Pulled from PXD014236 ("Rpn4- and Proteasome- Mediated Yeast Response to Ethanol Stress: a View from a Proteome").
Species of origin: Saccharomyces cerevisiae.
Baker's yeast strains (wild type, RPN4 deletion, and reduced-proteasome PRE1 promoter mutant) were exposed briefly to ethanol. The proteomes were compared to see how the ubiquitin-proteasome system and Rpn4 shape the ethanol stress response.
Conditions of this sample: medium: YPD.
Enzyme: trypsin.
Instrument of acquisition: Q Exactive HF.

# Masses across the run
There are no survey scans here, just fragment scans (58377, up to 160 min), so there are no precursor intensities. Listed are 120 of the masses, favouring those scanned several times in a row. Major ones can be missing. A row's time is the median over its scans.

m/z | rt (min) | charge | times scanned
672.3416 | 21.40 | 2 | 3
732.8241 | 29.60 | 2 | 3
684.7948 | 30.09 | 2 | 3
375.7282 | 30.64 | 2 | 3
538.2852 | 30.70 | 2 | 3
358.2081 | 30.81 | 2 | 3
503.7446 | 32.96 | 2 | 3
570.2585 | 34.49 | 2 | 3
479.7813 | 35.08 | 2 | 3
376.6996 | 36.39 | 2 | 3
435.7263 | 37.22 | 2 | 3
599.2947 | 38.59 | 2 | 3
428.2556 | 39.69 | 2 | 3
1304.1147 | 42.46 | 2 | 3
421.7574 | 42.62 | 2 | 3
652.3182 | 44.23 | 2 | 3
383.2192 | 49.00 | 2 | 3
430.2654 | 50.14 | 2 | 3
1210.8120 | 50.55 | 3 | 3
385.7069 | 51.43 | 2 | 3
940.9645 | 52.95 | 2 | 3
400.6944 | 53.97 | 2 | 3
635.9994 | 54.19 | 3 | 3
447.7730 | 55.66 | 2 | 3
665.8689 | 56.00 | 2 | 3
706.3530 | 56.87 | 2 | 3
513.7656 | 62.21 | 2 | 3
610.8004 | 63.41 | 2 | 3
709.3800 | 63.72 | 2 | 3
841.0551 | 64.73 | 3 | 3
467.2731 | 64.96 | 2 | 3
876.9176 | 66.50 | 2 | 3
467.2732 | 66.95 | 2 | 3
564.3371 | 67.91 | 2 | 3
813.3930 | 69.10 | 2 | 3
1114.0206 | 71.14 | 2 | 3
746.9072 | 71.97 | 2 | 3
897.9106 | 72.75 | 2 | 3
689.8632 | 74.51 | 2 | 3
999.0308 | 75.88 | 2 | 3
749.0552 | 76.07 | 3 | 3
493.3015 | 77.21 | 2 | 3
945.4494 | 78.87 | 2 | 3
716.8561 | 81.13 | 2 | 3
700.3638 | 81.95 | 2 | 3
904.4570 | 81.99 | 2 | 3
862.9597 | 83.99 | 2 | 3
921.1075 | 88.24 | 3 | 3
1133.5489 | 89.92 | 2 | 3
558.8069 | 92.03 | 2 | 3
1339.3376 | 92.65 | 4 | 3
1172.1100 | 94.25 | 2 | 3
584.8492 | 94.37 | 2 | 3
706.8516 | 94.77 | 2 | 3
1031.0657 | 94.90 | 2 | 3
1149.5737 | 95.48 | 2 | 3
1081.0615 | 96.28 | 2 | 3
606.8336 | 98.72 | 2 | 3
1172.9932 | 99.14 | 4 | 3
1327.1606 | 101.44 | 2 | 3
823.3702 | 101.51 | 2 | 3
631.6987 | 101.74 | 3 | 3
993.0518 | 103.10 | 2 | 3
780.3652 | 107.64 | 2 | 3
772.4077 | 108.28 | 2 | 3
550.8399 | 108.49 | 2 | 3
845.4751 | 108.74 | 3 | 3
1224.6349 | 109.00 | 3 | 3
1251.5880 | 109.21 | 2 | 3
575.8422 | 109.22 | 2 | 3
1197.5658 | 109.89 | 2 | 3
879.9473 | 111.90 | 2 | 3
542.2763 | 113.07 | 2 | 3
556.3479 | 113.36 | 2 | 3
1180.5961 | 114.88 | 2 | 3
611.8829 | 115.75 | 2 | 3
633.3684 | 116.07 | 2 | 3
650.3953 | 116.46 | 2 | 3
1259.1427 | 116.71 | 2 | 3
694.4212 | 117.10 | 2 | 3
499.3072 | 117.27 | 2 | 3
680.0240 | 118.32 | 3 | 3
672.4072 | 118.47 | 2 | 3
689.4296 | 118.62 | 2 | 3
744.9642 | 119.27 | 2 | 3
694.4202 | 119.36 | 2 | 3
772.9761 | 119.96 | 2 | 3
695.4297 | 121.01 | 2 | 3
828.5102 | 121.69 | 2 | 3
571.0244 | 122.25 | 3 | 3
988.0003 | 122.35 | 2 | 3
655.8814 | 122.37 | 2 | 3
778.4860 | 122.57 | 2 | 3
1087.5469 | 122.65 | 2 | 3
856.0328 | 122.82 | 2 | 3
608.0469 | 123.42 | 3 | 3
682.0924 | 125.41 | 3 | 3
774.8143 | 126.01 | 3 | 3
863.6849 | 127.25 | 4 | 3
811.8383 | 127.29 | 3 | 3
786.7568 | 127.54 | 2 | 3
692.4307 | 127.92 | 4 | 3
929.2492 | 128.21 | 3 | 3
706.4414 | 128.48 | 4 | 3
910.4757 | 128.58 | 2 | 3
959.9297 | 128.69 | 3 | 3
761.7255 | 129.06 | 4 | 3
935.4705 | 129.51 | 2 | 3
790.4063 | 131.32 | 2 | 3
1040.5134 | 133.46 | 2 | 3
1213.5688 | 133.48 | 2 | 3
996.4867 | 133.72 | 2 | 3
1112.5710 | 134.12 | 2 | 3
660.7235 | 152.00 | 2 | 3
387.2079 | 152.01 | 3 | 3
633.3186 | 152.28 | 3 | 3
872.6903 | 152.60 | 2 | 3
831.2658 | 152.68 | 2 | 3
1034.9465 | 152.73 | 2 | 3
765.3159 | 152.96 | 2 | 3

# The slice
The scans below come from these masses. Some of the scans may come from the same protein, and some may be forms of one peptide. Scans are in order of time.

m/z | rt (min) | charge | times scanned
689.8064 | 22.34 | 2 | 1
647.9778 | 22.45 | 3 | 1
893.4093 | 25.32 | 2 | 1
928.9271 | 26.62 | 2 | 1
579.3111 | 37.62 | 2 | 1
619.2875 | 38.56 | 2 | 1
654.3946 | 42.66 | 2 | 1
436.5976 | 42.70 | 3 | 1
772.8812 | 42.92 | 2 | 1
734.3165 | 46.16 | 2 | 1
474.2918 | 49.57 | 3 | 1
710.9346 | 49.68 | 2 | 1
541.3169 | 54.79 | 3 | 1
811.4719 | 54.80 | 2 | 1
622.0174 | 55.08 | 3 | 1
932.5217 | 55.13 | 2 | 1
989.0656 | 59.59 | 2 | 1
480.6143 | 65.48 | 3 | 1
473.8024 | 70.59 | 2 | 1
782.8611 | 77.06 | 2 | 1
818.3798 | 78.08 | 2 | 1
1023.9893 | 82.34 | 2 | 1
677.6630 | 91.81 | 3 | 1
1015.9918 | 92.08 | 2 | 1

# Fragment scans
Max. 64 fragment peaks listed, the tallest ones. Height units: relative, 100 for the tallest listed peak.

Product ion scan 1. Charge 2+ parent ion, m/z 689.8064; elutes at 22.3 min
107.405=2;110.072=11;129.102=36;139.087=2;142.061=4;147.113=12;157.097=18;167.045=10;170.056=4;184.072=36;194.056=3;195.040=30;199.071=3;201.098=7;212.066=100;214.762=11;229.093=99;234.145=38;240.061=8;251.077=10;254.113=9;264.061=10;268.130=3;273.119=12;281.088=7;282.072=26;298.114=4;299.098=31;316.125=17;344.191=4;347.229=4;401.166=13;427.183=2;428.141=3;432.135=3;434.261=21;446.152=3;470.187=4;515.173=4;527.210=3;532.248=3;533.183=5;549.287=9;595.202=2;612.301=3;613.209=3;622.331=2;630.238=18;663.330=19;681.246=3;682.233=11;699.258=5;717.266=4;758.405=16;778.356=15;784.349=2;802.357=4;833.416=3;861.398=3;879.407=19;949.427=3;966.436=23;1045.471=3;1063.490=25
Peak identities:
y1 147.113
y2 234.145
y3 347.229
y4 434.261
y5 549.287
y6 663.330
y7 778.356
y8 879.407
y9 966.436
y10 1063.490
y10++ 532.248
b2 229.093
b3 316.125
y1-H2O 129.102
y8-H2O 861.398
y10-H2O 1045.471
b2-NH3 212.066
b3-H2O 298.114
b3-NH3 299.098
b7-NH3 699.258
a2 201.098
PSTD internal 401.166
DNDS internal 432.135
TDND internal 446.152
PSTDND internal 630.238
Peptide call: NNSPSTDNDSISK (almost certain, 99%)

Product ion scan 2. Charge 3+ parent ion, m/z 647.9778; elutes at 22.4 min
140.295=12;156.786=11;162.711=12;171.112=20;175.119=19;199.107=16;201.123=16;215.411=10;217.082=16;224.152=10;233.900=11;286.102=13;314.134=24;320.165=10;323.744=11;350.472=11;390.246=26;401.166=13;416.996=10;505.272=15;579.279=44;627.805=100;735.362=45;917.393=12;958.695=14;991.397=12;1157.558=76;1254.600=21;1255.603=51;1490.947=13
Peak identities:
y1 175.119
y3 390.246
y4 505.272
y6 735.362
y10 1157.558
y10++ 579.279
y11 1254.600
y11++ 627.805
PT-CO internal 171.112
PT internal 199.107
TD internal 217.082
PTD internal 314.134
SPTD internal 401.166
Peptide call: VSPTDSTPPSTHTEDSKR (highly likely, 90%)

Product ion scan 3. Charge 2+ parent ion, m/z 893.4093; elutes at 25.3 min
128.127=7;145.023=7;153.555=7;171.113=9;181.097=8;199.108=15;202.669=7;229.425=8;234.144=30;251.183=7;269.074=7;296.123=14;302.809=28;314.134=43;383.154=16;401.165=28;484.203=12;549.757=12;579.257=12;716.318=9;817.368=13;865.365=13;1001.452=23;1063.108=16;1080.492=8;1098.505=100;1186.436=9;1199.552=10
Relative to scan 2, this peptide measures about 156.11 Da lighter. Shifted by that mass, divided by the ion's charge: scan 2's y3 to 234.144 (y2 here), y6 to 579.257 (y5 here), y10 to 1001.452 (y9 here), y11 to 1098.505 (y10 here), y11++ to 549.757 (y10++ here).
Peak identities:
y2 234.144
y5 579.257
y6 716.318
y7 817.368
y9 1001.452
y10 1098.505
y10++ 549.757
y11 1199.552
y10-H2O 1080.492
PT-CO internal 171.113
PT-H2O internal 181.097
PT internal 199.108
PTD-H2O internal 296.123
PTD internal 314.134
SPTD internal 401.165
Peptide call: VSPTDSTPPSTHTEDSK (highly likely, 90%)

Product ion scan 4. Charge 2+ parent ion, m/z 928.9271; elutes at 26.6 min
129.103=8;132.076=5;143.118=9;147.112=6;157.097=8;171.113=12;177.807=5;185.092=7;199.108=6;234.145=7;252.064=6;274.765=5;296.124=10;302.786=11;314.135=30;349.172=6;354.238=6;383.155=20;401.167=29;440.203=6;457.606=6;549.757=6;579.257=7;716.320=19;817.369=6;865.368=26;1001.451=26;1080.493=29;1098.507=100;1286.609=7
Compared with scan 3, the neutral mass is about 71.04 Da heavier. Recurring here: that scan's y2, y5, y6, y7, y9, y10 and y10++.
Peak identities:
y1 147.112
y2 234.145
y3 349.172
y5 579.257
y6 716.320
y7 817.369
y9 1001.451
y10 1098.507
y10++ 549.757
b2 171.113
y1-H2O 129.103
y10-H2O 1080.493
a2 143.118
SP-CO internal 157.097
SP internal 185.092
PT internal 199.108
PTD-H2O internal 296.124
PTD internal 314.135
SPTD internal 401.167
Peptide call: AVSPTDSTPPSTHTEDSK (almost certain, 99%)

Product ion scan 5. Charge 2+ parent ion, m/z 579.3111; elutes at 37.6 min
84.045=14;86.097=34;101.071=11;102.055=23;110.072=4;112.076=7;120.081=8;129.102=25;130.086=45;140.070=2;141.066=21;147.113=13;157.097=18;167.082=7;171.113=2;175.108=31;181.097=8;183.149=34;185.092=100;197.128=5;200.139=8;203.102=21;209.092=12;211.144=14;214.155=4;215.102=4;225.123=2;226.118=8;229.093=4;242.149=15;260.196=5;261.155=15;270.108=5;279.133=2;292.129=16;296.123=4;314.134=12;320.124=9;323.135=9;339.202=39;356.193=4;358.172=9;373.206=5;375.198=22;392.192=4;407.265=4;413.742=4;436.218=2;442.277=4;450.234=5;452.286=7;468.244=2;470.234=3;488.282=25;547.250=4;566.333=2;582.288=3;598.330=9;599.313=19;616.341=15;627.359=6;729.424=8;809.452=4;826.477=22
Peak identities:
y1 147.113
y2 261.155
y3 375.198
y4 488.282
y5 616.341
y6 729.424
y7 826.477
y7++ 413.742
b2 203.102
y1-H2O 129.102
y1-NH3 130.086
y3-NH3 358.172
y5-NH3 599.313
y7-NH3 809.452
b2-H2O 185.092
b3-H2O 314.134
a2 175.108
PI-CO internal 183.149
PI internal 211.144
IQ-CO internal 214.155
NN internal 229.093
IQ internal 242.149
PIQ internal 339.202
QLN internal 356.193
PIQL internal 452.286
EPIQ internal 468.244
QLNN internal 470.234
PIQLN internal 566.333
Imm-E-H2O 84.045
Imm-L/I 86.097
Imm-Q 101.071
Imm-E 102.055
Peptide call: TTEPIQLNNK (almost certain, 99%)

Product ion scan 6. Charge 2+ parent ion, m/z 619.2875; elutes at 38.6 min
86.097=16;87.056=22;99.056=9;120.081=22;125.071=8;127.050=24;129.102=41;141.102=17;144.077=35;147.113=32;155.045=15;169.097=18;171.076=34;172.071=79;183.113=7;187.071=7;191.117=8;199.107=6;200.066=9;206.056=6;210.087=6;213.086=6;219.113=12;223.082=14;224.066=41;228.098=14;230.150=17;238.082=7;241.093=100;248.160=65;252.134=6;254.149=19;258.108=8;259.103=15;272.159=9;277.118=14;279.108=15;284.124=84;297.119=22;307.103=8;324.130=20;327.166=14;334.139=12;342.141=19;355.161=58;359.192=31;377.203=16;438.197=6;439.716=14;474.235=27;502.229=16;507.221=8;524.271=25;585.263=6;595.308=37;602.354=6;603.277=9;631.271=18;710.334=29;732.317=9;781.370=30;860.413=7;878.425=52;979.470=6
Peak identities:
y1 147.113
y2 248.160
y3 377.203
y4 524.271
y5 595.308
y6 710.334
y7 781.370
y8 878.425
y8++ 439.716
y9 979.470
b2 172.071
b3 259.103
y1-H2O 129.102
y2-H2O 230.150
y3-H2O 359.192
y8-H2O 860.413
b2-NH3 155.045
b3-H2O 241.093
b4-H2O 342.141
a1 87.056
a2 144.077
PA-CO internal 141.102
PA internal 169.097
AD internal 187.071
AF-CO internal 191.117
TP internal 199.107
AF internal 219.113
ADA internal 258.108
FE internal 277.118
PAD internal 284.124
DAF internal 334.139
PADA internal 355.161
PADAF internal 502.229
PADAFE internal 631.271
Imm-F 120.081
Peptide call: NGSTPADAFETK (almost certain, 99%)

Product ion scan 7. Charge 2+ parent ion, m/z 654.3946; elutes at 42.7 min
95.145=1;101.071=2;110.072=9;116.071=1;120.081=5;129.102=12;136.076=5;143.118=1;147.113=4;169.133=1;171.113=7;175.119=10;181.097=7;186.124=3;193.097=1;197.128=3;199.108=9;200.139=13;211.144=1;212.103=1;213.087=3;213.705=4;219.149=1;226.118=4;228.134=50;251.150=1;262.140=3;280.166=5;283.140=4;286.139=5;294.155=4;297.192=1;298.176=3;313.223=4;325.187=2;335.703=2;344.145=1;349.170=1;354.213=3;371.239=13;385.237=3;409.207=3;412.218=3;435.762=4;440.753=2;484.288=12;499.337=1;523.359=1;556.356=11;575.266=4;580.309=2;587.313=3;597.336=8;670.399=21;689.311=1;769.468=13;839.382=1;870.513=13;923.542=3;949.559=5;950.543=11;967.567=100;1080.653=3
Peak identities:
y1 175.119
y3 371.239
y4 499.337
y5 556.356
y6 670.399
y6++ 335.703
y7 769.468
y7++ 385.237
y8 870.513
y8++ 435.762
y9 967.567
y9++ 484.288
y10 1080.653
b3 228.134
y3-NH3 354.213
y9-H2O 949.559
y9-NH3 950.543
a3 200.139
GI-CO internal 143.118
PV-CO internal 169.133
GI internal 171.113
PT-H2O internal 181.097
GK internal 186.124
PV internal 197.128
PT internal 199.108
IP internal 211.144
PTV-H2O internal 280.166
PTV internal 298.176
PTVN internal 412.218
PTVNGK internal 597.336
Peptide call: GGIIPTVNGKPVR (almost certain, 99%)

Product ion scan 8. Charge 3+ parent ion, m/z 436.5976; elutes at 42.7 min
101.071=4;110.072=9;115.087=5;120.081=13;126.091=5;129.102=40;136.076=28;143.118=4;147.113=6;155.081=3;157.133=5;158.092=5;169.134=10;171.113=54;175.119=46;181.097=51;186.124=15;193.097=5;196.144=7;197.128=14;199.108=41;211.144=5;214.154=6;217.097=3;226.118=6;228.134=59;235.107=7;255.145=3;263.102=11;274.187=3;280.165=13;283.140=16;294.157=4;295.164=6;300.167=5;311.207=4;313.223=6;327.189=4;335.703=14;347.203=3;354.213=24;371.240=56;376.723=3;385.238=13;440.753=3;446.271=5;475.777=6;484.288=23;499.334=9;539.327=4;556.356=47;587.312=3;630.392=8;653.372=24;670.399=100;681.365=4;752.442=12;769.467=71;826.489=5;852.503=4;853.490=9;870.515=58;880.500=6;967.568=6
The same neutral mass as scan 7, at another charge and at about the same time. Recurring here: scan 7's y5, y6, y6++, y7, y7++, y8, y9 and y9++.
Peak identities:
y1 175.119
y2 274.187
y3 371.240
y3++ 186.124
y4 499.334
y5 556.356
y6 670.399
y6++ 335.703
y7 769.467
y7++ 385.238
y8 870.515
y9 967.568
y9++ 484.288
b3 228.134
y1-NH3 158.092
y3-NH3 354.213
y6-NH3 653.372
y6-NH3++ 327.189
y7-NH3++ 376.723
y8-H2O 852.503
y8-NH3 853.490
y9-NH3++ 475.777
GI-CO internal 143.118
PV-CO internal 169.134
GI internal 171.113
PT-H2O internal 181.097
PV internal 197.128
PT internal 199.108
IP internal 211.144
NGK internal 300.167
Peptide call: GGIIPTVNGKPVR (almost certain, 99%)

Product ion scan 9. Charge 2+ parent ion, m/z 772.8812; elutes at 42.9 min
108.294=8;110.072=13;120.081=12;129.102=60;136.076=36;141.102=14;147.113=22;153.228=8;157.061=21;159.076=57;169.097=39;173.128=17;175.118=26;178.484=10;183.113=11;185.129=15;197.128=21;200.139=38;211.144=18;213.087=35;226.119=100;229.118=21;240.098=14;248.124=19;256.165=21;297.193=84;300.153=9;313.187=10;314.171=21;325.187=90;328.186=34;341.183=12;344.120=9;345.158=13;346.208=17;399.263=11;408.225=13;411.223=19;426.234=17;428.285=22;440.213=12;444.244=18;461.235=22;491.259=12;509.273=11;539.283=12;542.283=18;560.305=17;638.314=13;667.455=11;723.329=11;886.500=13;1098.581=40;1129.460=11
Peak identities:
y1 147.113
y3 346.208
y4 461.235
y5 560.305
y8 886.500
y10 1098.581
b2 159.076
y1-H2O 129.102
Peptide call: SASSNPDINVVDAQK (almost certain, 99%)

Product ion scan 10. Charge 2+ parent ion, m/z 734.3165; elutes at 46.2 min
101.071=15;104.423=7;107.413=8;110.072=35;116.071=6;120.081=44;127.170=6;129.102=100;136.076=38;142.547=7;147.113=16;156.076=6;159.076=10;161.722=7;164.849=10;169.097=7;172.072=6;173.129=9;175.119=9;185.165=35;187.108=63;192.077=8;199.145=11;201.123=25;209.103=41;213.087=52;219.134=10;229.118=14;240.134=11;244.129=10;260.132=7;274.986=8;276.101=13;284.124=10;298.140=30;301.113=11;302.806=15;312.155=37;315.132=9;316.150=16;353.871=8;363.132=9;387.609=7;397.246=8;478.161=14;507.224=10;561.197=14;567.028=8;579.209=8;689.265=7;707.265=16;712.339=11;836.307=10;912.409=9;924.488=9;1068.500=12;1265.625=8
Peak identities:
y2 219.134
b2 276.101
b3 363.132
b4 478.161
b5 579.209
b6 707.265
b7 836.307
y2-H2O 201.123
b5-H2O 561.197
Imm-Q 101.071
Peptide call: M(+15.99)QSDTQEANDIVT (highly likely, 90%)

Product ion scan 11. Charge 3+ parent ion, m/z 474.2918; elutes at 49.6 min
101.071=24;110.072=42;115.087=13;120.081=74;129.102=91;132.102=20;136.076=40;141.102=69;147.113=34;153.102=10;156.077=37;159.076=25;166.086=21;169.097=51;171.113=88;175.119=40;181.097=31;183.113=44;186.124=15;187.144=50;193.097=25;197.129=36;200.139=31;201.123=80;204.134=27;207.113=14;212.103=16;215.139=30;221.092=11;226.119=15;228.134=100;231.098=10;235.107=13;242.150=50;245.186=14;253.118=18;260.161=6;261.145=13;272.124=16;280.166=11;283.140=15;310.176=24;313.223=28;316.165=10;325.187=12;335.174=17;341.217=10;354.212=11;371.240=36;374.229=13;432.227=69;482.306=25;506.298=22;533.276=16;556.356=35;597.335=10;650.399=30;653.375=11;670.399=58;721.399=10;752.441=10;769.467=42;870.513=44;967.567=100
Compared with scan 7, the neutral mass is about 113.08 Da heavier. The peaks in common include scan 7's y1, y3, y5, y6, y7, y8 and y9. Moved by the same mass: that scan's b3 to 341.217 (b4 here).
Peak identities:
y1 175.119
y3 371.240
y3++ 186.124
y5 556.356
y6 670.399
y7 769.467
y8 870.513
y9 967.567
b2 171.113
b3 228.134
b4 341.217
y3-NH3 354.212
y4-NH3 482.306
y6-NH3 653.375
y7-NH3 752.441
b2-H2O 153.102
a3 200.139
a4 313.223
PTVNGK internal 597.335
Peptide call: LGGIIPTVNGKPVR (almost certain, 99%)

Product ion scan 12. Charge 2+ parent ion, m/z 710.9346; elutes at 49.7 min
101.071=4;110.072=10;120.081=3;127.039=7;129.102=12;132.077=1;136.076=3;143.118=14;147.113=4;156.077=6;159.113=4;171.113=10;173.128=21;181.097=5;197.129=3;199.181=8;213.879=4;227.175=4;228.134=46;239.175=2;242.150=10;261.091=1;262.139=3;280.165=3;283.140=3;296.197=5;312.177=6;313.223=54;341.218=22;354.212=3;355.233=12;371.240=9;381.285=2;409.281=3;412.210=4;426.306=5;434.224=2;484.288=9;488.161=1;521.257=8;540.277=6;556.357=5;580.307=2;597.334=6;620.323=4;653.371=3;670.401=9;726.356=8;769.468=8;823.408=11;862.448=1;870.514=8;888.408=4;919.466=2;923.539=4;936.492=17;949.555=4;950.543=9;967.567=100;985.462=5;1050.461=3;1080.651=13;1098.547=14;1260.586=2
The same neutral mass as scan 11, in a different charge state and at about the same time. The peaks in common include that scan's b3, b4, y3, y5, y6, y7, y8 and y9.
Peak identities:
y3 371.240
y5 556.357
y6 670.401
y7 769.468
y8 870.514
y9 967.567
y9++ 484.288
y10 1080.651
b2 171.113
b3 228.134
b4 341.218
y3-NH3 354.212
y6-NH3 653.371
y9-H2O 949.555
y9-NH3 950.543
a2 143.118
a4 313.223
PV internal 197.129
II-CO internal 199.181
II internal 227.175
PTVNGK internal 597.334
Peptide call: LGGIIPTVNGKPVR (almost certain, 99%)

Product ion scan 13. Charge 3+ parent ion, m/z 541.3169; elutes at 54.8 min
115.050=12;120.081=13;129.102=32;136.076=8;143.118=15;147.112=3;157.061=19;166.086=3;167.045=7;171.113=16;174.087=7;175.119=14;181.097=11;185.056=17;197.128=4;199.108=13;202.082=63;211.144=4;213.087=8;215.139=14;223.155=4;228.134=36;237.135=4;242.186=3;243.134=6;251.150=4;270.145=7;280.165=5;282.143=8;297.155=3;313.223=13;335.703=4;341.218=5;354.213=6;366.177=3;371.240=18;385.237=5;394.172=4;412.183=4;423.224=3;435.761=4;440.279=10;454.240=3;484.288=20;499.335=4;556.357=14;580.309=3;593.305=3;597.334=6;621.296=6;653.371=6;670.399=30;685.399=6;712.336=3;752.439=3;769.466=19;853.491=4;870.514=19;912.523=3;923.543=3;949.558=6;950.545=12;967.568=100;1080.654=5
Compared with scan 12, this peptide measures about 201.07 Da heavier. The peaks in common include scan 12's y3, y5, y6, y7, y8, y9, y9++ and y10.
Peak identities:
y1 175.119
y3 371.240
y4 499.335
y5 556.357
y6 670.399
y6++ 335.703
y7 769.466
y7++ 385.237
y8 870.514
y8++ 435.761
y9 967.568
y9++ 484.288
y10 1080.654
b2 202.082
y3-NH3 354.213
y6-NH3 653.371
y9-H2O 949.558
y9-NH3 950.545
b2-NH3 185.056
b3-H2O 297.155
b5-NH3 412.183
a2 174.087
GG internal 115.050
LG-CO internal 143.118
LG internal 171.113
PT-H2O internal 181.097
PV internal 197.128
PT internal 199.108
IP internal 211.144
NL internal 228.134
LGGI internal 341.218
PTVNGK internal 597.334
Peptide call: SNLGGIIPTVNGKPVR (almost certain, 99%)

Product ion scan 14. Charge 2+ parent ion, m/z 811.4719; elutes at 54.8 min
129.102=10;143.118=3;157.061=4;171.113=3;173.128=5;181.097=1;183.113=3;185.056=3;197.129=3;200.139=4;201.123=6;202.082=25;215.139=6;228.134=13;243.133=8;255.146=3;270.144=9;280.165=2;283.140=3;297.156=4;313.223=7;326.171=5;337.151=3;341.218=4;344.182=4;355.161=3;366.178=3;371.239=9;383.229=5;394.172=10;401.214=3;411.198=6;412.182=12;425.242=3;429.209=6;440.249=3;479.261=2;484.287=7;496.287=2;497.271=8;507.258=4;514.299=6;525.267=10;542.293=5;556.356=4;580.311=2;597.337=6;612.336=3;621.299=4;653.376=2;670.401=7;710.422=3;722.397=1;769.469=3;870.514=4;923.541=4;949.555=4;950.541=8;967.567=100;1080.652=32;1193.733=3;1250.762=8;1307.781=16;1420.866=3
The same neutral mass as scan 13, in a different charge state and at about the same time. Shared peaks include that scan's y3, y5, y6, y7, y8, y9, y9++ and y10.
Peak identities:
y3 371.239
y5 556.356
y6 670.401
y7 769.469
y8 870.514
y9 967.567
y9++ 484.287
y10 1080.652
y11 1193.733
y12 1250.762
y13 1307.781
y14 1420.866
b2 202.082
b5 429.209
b6 542.293
y6-NH3 653.376
y9-H2O 949.555
y9-NH3 950.541
b2-NH3 185.056
b3-H2O 297.156
b4-NH3 355.161
b5-H2O 411.198
b5-NH3 412.182
b6-NH3 525.267
a5 401.214
a6 514.299
LG-CO internal 143.118
LG internal 171.113
TV-CO internal 173.128
TV-H2O internal 183.113
PV internal 197.129
NL-CO internal 200.139
TV internal 201.123
NL internal 228.134
LGGI internal 341.218
PTVNGK internal 597.337
Peptide call: SNLGGIIPTVNGKPVR (almost certain, 99%)

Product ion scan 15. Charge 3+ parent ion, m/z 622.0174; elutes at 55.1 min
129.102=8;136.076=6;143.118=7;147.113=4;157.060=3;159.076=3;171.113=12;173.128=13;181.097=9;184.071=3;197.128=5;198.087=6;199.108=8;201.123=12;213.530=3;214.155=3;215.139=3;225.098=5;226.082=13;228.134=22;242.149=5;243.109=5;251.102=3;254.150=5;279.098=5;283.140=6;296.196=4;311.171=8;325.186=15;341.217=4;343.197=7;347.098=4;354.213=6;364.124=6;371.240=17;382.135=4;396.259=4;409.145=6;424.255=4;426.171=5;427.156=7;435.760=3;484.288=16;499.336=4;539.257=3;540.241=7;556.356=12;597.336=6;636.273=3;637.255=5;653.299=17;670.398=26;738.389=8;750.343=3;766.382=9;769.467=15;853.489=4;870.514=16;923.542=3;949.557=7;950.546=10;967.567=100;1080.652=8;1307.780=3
Compared with scan 14, this peptide measures about 242.10 Da heavier. The peaks in common include that scan's y5, y6, y7, y8, y9, y9++, y10 and y13.
Peak identities:
y3 371.240
y4 499.336
y5 556.356
y6 670.398
y7 769.467
y8 870.514
y8++ 435.760
y9 967.567
y9++ 484.288
y10 1080.652
y13 1307.780
b2 243.109
y3-NH3 354.213
y8-NH3 853.489
y9-H2O 949.557
y9-NH3 950.546
b2-H2O 225.098
b2-NH3 226.082
b4-H2O 426.171
b4-NH3 427.156
b5-H2O 539.257
b5-NH3 540.241
b7-H2O 653.299
b8-H2O 766.382
LG-CO internal 143.118
LG internal 171.113
TV-CO internal 173.128
PT-H2O internal 181.097
PV internal 197.128
PT internal 199.108
TV internal 201.123
NL internal 228.134
LGGI internal 341.217
PTVNGK internal 597.336
Peptide call: QNSNLGGIIPTVNGKPVR (almost certain, 99%)

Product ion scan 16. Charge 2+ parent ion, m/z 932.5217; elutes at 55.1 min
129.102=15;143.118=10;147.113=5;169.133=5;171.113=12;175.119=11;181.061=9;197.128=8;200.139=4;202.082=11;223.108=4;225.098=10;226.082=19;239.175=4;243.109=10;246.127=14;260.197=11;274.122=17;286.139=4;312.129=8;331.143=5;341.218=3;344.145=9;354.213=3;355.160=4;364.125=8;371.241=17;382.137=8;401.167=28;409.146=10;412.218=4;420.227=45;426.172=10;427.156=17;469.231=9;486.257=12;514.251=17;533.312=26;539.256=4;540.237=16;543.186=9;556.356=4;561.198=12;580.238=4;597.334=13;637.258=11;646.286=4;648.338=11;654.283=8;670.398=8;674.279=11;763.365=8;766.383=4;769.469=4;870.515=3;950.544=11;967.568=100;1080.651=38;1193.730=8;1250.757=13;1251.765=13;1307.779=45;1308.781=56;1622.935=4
Same neutral mass as scan 15, in a different charge state and at about the same time. Shared peaks include that scan's y3, y5, y6, y7, y8, y9, y10 and y13.
Peak identities:
y1 175.119
y3 371.241
y5 556.356
y6 670.398
y7 769.469
y8 870.515
y9 967.568
y10 1080.651
y11 1193.730
y12 1250.757
y13 1307.779
b2 243.109
y3-NH3 354.213
y9-NH3 950.544
b2-H2O 225.098
b2-NH3 226.082
b3-H2O 312.129
b4-H2O 426.172
b4-NH3 427.156
b5-H2O 539.256
b5-NH3 540.237
b7-NH3 654.283
b8-H2O 766.383
LG-CO internal 143.118
PV-CO internal 169.133
LG internal 171.113
PV internal 197.128
NS internal 202.082
LGGI internal 341.218
PTVN internal 412.218
PTVNGK internal 597.334
y12 iso1 1251.765
y13 iso1 1308.781
Peptide call: QNSNLGGIIPTVNGKPVR (almost certain, 99%)

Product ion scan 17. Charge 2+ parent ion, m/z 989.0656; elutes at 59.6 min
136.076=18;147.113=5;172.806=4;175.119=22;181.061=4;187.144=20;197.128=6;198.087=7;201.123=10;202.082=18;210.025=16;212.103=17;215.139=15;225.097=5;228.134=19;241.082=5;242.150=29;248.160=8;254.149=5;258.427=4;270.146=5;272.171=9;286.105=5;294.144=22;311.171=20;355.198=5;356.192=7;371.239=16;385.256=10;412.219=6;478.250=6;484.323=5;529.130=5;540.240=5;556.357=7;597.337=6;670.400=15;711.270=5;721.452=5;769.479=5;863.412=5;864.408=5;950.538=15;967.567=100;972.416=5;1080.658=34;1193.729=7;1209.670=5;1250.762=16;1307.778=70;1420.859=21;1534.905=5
Against scan 15, the neutral mass is about 113.09 Da heavier. Recurring here: scan 15's y3, y5, y6, y9, y10 and y13. Shifted by that mass: scan 15's b2 to 356.192 (b3 here).
Peak identities:
y1 175.119
y3 371.239
y5 556.357
y6 670.400
y9 967.567
y10 1080.658
y11 1193.729
y12 1250.762
y13 1307.778
y14 1420.859
y15 1534.905
b2 242.150
b3 356.192
y9-NH3 950.538
b5-NH3 540.240
PV internal 197.128
TV internal 201.123
NS internal 202.082
NL internal 228.134
PTVN internal 412.219
PTVNGK internal 597.337
Peptide call: LQNSNLGGIIPTVNGKPVR (almost certain, 99%)

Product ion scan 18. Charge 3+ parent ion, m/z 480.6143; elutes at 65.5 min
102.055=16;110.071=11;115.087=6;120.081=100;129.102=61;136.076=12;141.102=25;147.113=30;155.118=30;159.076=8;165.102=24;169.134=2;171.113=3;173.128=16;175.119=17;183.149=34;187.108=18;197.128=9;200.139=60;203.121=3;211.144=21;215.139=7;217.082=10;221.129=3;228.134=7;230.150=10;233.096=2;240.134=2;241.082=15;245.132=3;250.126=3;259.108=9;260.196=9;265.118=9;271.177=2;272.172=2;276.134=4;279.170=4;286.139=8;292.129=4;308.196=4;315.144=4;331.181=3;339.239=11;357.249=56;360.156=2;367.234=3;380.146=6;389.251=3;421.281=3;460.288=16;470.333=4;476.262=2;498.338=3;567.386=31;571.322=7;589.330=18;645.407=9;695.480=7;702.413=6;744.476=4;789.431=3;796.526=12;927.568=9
Peak identities:
y1 147.113
y2 260.196
y3 357.249
y4 470.333
y5 567.386
y6 695.480
y7 796.526
y8 927.568
b2 228.134
y1-H2O 129.102
y3-H2O 339.239
a2 200.139
a3 271.177
ADV internal 286.139
PLP internal 308.196
PLPI internal 421.281
Peptide call: NIADVMTKPLPIK (almost certain, 99%)

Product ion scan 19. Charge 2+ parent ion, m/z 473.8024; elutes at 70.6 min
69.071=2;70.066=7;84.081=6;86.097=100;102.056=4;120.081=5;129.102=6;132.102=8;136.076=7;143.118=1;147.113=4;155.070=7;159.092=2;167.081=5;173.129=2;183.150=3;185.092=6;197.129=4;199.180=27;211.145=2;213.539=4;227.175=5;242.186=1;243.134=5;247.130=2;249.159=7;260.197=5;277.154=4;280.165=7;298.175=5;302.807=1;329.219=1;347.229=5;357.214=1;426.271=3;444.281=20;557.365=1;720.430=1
Peak identities:
y1 147.113
y2 260.197
y3 347.229
y4 444.281
y5 557.365
y6 720.430
b2 227.175
y1-H2O 129.102
y2-H2O 242.186
y3-H2O 329.219
y4-H2O 426.271
a2 199.180
PS-H2O internal 167.081
LP-CO internal 183.150
PS internal 185.092
LP internal 211.145
IY-CO internal 249.159
IY internal 277.154
LPS-H2O internal 280.165
LPS internal 298.175
Imm-P 70.066
Imm-K-NH3 84.081
Imm-L/I 86.097
Imm-Y 136.076
Peptide call: IIYLPSLK (almost certain, 99%)

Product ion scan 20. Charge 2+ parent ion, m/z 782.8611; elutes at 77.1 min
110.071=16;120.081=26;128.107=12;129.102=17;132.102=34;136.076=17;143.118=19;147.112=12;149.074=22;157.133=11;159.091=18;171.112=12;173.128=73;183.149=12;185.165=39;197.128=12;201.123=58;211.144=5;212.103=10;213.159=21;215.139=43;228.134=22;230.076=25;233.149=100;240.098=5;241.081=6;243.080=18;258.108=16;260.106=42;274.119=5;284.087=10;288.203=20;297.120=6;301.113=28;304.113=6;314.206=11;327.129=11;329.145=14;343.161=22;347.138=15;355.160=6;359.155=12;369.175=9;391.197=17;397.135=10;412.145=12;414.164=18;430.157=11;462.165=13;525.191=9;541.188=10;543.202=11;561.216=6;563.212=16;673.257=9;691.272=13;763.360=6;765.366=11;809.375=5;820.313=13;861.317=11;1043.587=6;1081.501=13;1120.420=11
Peak identities:
y1 132.102
y2 233.149
b2 260.106
b3 347.138
b4 462.165
b5 563.212
b6 691.272
b7 820.313
b10 1120.420
y2-H2O 215.139
y3-H2O 314.206
b2-NH3 243.080
b6-H2O 673.257
AND internal 301.113
SDT internal 304.113
QEA internal 329.145
NDI internal 343.161
TQE internal 359.155
EAND internal 430.157
Peptide call: MQSDTQEANDIVTL (almost certain, 99%)

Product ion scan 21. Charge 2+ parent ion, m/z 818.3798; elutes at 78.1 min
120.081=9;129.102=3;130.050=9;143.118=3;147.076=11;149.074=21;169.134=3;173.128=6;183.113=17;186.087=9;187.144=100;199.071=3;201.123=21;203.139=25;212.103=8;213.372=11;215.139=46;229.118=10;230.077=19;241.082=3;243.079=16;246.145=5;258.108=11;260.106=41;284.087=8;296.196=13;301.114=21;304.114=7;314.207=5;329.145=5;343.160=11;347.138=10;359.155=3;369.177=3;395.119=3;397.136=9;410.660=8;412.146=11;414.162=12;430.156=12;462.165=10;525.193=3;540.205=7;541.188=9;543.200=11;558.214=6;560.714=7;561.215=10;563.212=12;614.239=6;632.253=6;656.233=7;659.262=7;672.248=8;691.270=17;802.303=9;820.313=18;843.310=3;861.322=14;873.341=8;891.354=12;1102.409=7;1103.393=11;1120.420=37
Against scan 20, the neutral mass is about 71.04 Da heavier. Shared peaks include scan 20's b2, b3, b4, b5, b6, b7 and b10. Moved by the same mass: that scan's y1 to 203.139 (y2 here).
Peak identities:
y2 203.139
b2 260.106
b3 347.138
b4 462.165
b5 563.212
b6 691.270
b7 820.313
b8 891.354
b10 1120.420
b2-NH3 243.079
b7-H2O 802.303
b8-H2O 873.341
b10-H2O 1102.409
b10-NH3 1103.393
IVT-H2O internal 296.196
AND internal 301.114
SDT internal 304.114
IVT internal 314.207
QEA internal 329.145
NDI internal 343.160
TQE internal 359.155
EAND internal 430.156
Peptide call: MQSDTQEANDIVTLA (almost certain, 99%)

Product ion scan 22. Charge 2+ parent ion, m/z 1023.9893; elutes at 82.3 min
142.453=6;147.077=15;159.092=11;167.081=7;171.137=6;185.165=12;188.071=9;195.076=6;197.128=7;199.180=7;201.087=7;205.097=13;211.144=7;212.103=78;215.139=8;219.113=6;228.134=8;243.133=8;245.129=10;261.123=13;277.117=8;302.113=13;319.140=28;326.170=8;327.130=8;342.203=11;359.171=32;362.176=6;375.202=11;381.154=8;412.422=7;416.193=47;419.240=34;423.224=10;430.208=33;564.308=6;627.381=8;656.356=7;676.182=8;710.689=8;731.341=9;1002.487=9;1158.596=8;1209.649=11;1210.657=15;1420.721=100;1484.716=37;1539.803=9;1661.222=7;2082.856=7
Peak identities:
y1 205.097
y2 319.140
y3 416.193
b3 419.240
b10 1158.596
b13 1484.716
y2-NH3 302.113
b2-H2O 245.129
b13-CH4SO 1420.721
PND internal 327.130
FPN internal 359.171
M(+15.99)LT internal 362.176
Imm-W 159.092
Peptide call: YVRPPPM(+15.99)LTSPNDFPNW (about even, 60%); or YVRPPPM(+15.99)ITSPNDFPNW (less likely, 25%)

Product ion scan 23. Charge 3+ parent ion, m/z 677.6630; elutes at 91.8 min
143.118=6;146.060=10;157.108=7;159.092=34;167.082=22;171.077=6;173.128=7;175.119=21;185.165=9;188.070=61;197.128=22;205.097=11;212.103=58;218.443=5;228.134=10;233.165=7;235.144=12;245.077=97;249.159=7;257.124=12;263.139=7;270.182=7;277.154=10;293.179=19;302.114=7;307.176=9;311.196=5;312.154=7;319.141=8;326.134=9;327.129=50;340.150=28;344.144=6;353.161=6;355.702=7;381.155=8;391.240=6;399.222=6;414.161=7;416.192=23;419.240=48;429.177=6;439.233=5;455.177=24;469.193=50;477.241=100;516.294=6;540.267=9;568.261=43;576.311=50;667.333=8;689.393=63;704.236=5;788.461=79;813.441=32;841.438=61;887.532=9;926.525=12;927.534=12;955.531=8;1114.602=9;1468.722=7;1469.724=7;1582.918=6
Peak identities:
y1 205.097
y2 319.141
y3 416.192
b2 263.139
b3 419.240
b4 516.294
b5++ 307.176
b6++ 355.702
b7 841.438
b13 1468.722
y2-NH3 302.114
a2 235.144
a3 391.240
a7 813.441
Imm-W 159.092
b13 iso1 1469.724
Peptide call: YVRPPPMLTSPNDFPNW (more likely than not, 70%); or YVRPPPMITSPNDFPNW (less likely, 30%)

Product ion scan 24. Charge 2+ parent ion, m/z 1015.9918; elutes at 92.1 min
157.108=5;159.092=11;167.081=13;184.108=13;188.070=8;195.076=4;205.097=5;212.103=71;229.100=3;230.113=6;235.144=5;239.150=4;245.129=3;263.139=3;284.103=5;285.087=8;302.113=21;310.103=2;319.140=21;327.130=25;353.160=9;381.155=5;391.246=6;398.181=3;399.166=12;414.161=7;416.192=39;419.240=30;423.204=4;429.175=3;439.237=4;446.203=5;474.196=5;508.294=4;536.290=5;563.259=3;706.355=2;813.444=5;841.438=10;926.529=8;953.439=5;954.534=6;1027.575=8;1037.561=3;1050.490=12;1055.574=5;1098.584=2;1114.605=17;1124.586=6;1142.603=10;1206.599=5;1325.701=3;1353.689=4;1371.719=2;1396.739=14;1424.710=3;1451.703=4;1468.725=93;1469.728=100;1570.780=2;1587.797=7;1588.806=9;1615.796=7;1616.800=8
Peak identities:
y1 205.097
y2 319.140
y3 416.192
y4 563.259
b2 263.139
b3 419.240
b7 841.438
b9 1055.574
b10 1142.603
b12 1353.689
b13 1468.725
b14 1615.796
y2-NH3 302.113
y3-H2O 398.181
y3-NH3 399.166
b2-H2O 245.129
b9-H2O 1037.561
b10-H2O 1124.586
b13-NH3 1451.703
a2 235.144
a3 391.246
a7 813.444
a9 1027.575
a10 1114.605
a12 1325.701
a14 1587.797
PN-CO internal 184.108
PN internal 212.103
PM internal 229.100
PND internal 327.130
SPND internal 414.161
PPPM internal 423.204
PPML internal 439.237
PNDF internal 474.196
PPPML internal 536.290
Imm-W 159.092
b13 iso1 1469.728
a14 iso1 1588.806
b14 iso1 1616.800
Peptide call: YVRPPPMLTSPNDFPNW (more likely than not, 70%); or YVRPPPMITSPNDFPNW (less likely, 30%)

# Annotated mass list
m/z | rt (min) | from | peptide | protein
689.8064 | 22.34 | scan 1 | NNSPSTDNDSISK | TY1B-LR2 (or a close relative)
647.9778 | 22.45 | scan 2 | VSPTDSTPPSTHTEDSKR | TY1B-LR2 (or a close relative)
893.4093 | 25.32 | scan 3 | VSPTDSTPPSTHTEDSK | TY1B-LR2 (or a close relative)
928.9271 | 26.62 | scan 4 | AVSPTDSTPPSTHTEDSK | TY1B-LR2 (or a close relative)
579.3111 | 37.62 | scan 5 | TTEPIQLNNK | TY1B-LR2 (or a close relative)
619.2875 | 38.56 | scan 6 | NGSTPADAFETK | TY1B-LR2 (or a close relative)
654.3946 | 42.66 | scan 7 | GGIIPTVNGKPVR | TY1B-LR2 (or a close relative)
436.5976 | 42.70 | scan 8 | GGIIPTVNGKPVR | TY1B-LR2 (or a close relative)
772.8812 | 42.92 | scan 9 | SASSNPDINVVDAQK | TY1B-LR2 (or a close relative)
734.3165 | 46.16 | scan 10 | M(+15.99)QSDTQEANDIVT | TY1B-LR2 (or a close relative)
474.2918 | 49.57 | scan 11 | LGGIIPTVNGKPVR | TY1B-LR2 (or a close relative)
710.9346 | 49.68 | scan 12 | LGGIIPTVNGKPVR | TY1B-LR2 (or a close relative)
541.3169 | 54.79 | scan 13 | SNLGGIIPTVNGKPVR | TY1B-LR2 (or a close relative)
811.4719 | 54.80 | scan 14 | SNLGGIIPTVNGKPVR | TY1B-LR2 (or a close relative)
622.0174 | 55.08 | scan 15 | QNSNLGGIIPTVNGKPVR | TY1B-LR2 (or a close relative)
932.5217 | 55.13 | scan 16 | QNSNLGGIIPTVNGKPVR | TY1B-LR2 (or a close relative)
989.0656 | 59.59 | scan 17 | LQNSNLGGIIPTVNGKPVR | TY1B-LR2 (or a close relative)
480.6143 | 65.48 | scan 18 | NIADVMTKPLPIK | TY1B-LR2 (or a close relative)
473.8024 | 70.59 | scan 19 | IIYLPSLK | TY1B-LR2 (or a close relative)
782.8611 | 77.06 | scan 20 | MQSDTQEANDIVTL | TY1B-LR2 (or a close relative)
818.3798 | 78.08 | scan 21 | MQSDTQEANDIVTLA | TY1B-LR2 (or a close relative)
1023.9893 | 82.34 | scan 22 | YVRPPPM(+15.99)LTSPNDFPNW (I or L uncertain) | TY1B-LR2 (or a close relative)
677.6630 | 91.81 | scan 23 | YVRPPPMLTSPNDFPNW (I or L uncertain) | TY1B-LR2 (or a close relative)
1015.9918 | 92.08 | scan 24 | YVRPPPMLTSPNDFPNW (I or L uncertain) | TY1B-LR2 (or a close relative)

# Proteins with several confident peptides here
- Scans 1, 2, 3, 4, 5, 6, 7, 8, 9, 10, 11, 12, 13, 14, 15, 16, 17, 18, 19, 20, 21, 22, 23 and 24: 18 peptides of Transposon Ty1-LR2 Gag-Pol polyprotein (TY1B-LR2, P0C2I5). These scans cover residues 168-184, 192-210, 259-273, 278-289, 407-419, 421-430, 477-491, 871-878, 958-976 and 1732-1744 of its 1755 residues. Each could also come from a close relative.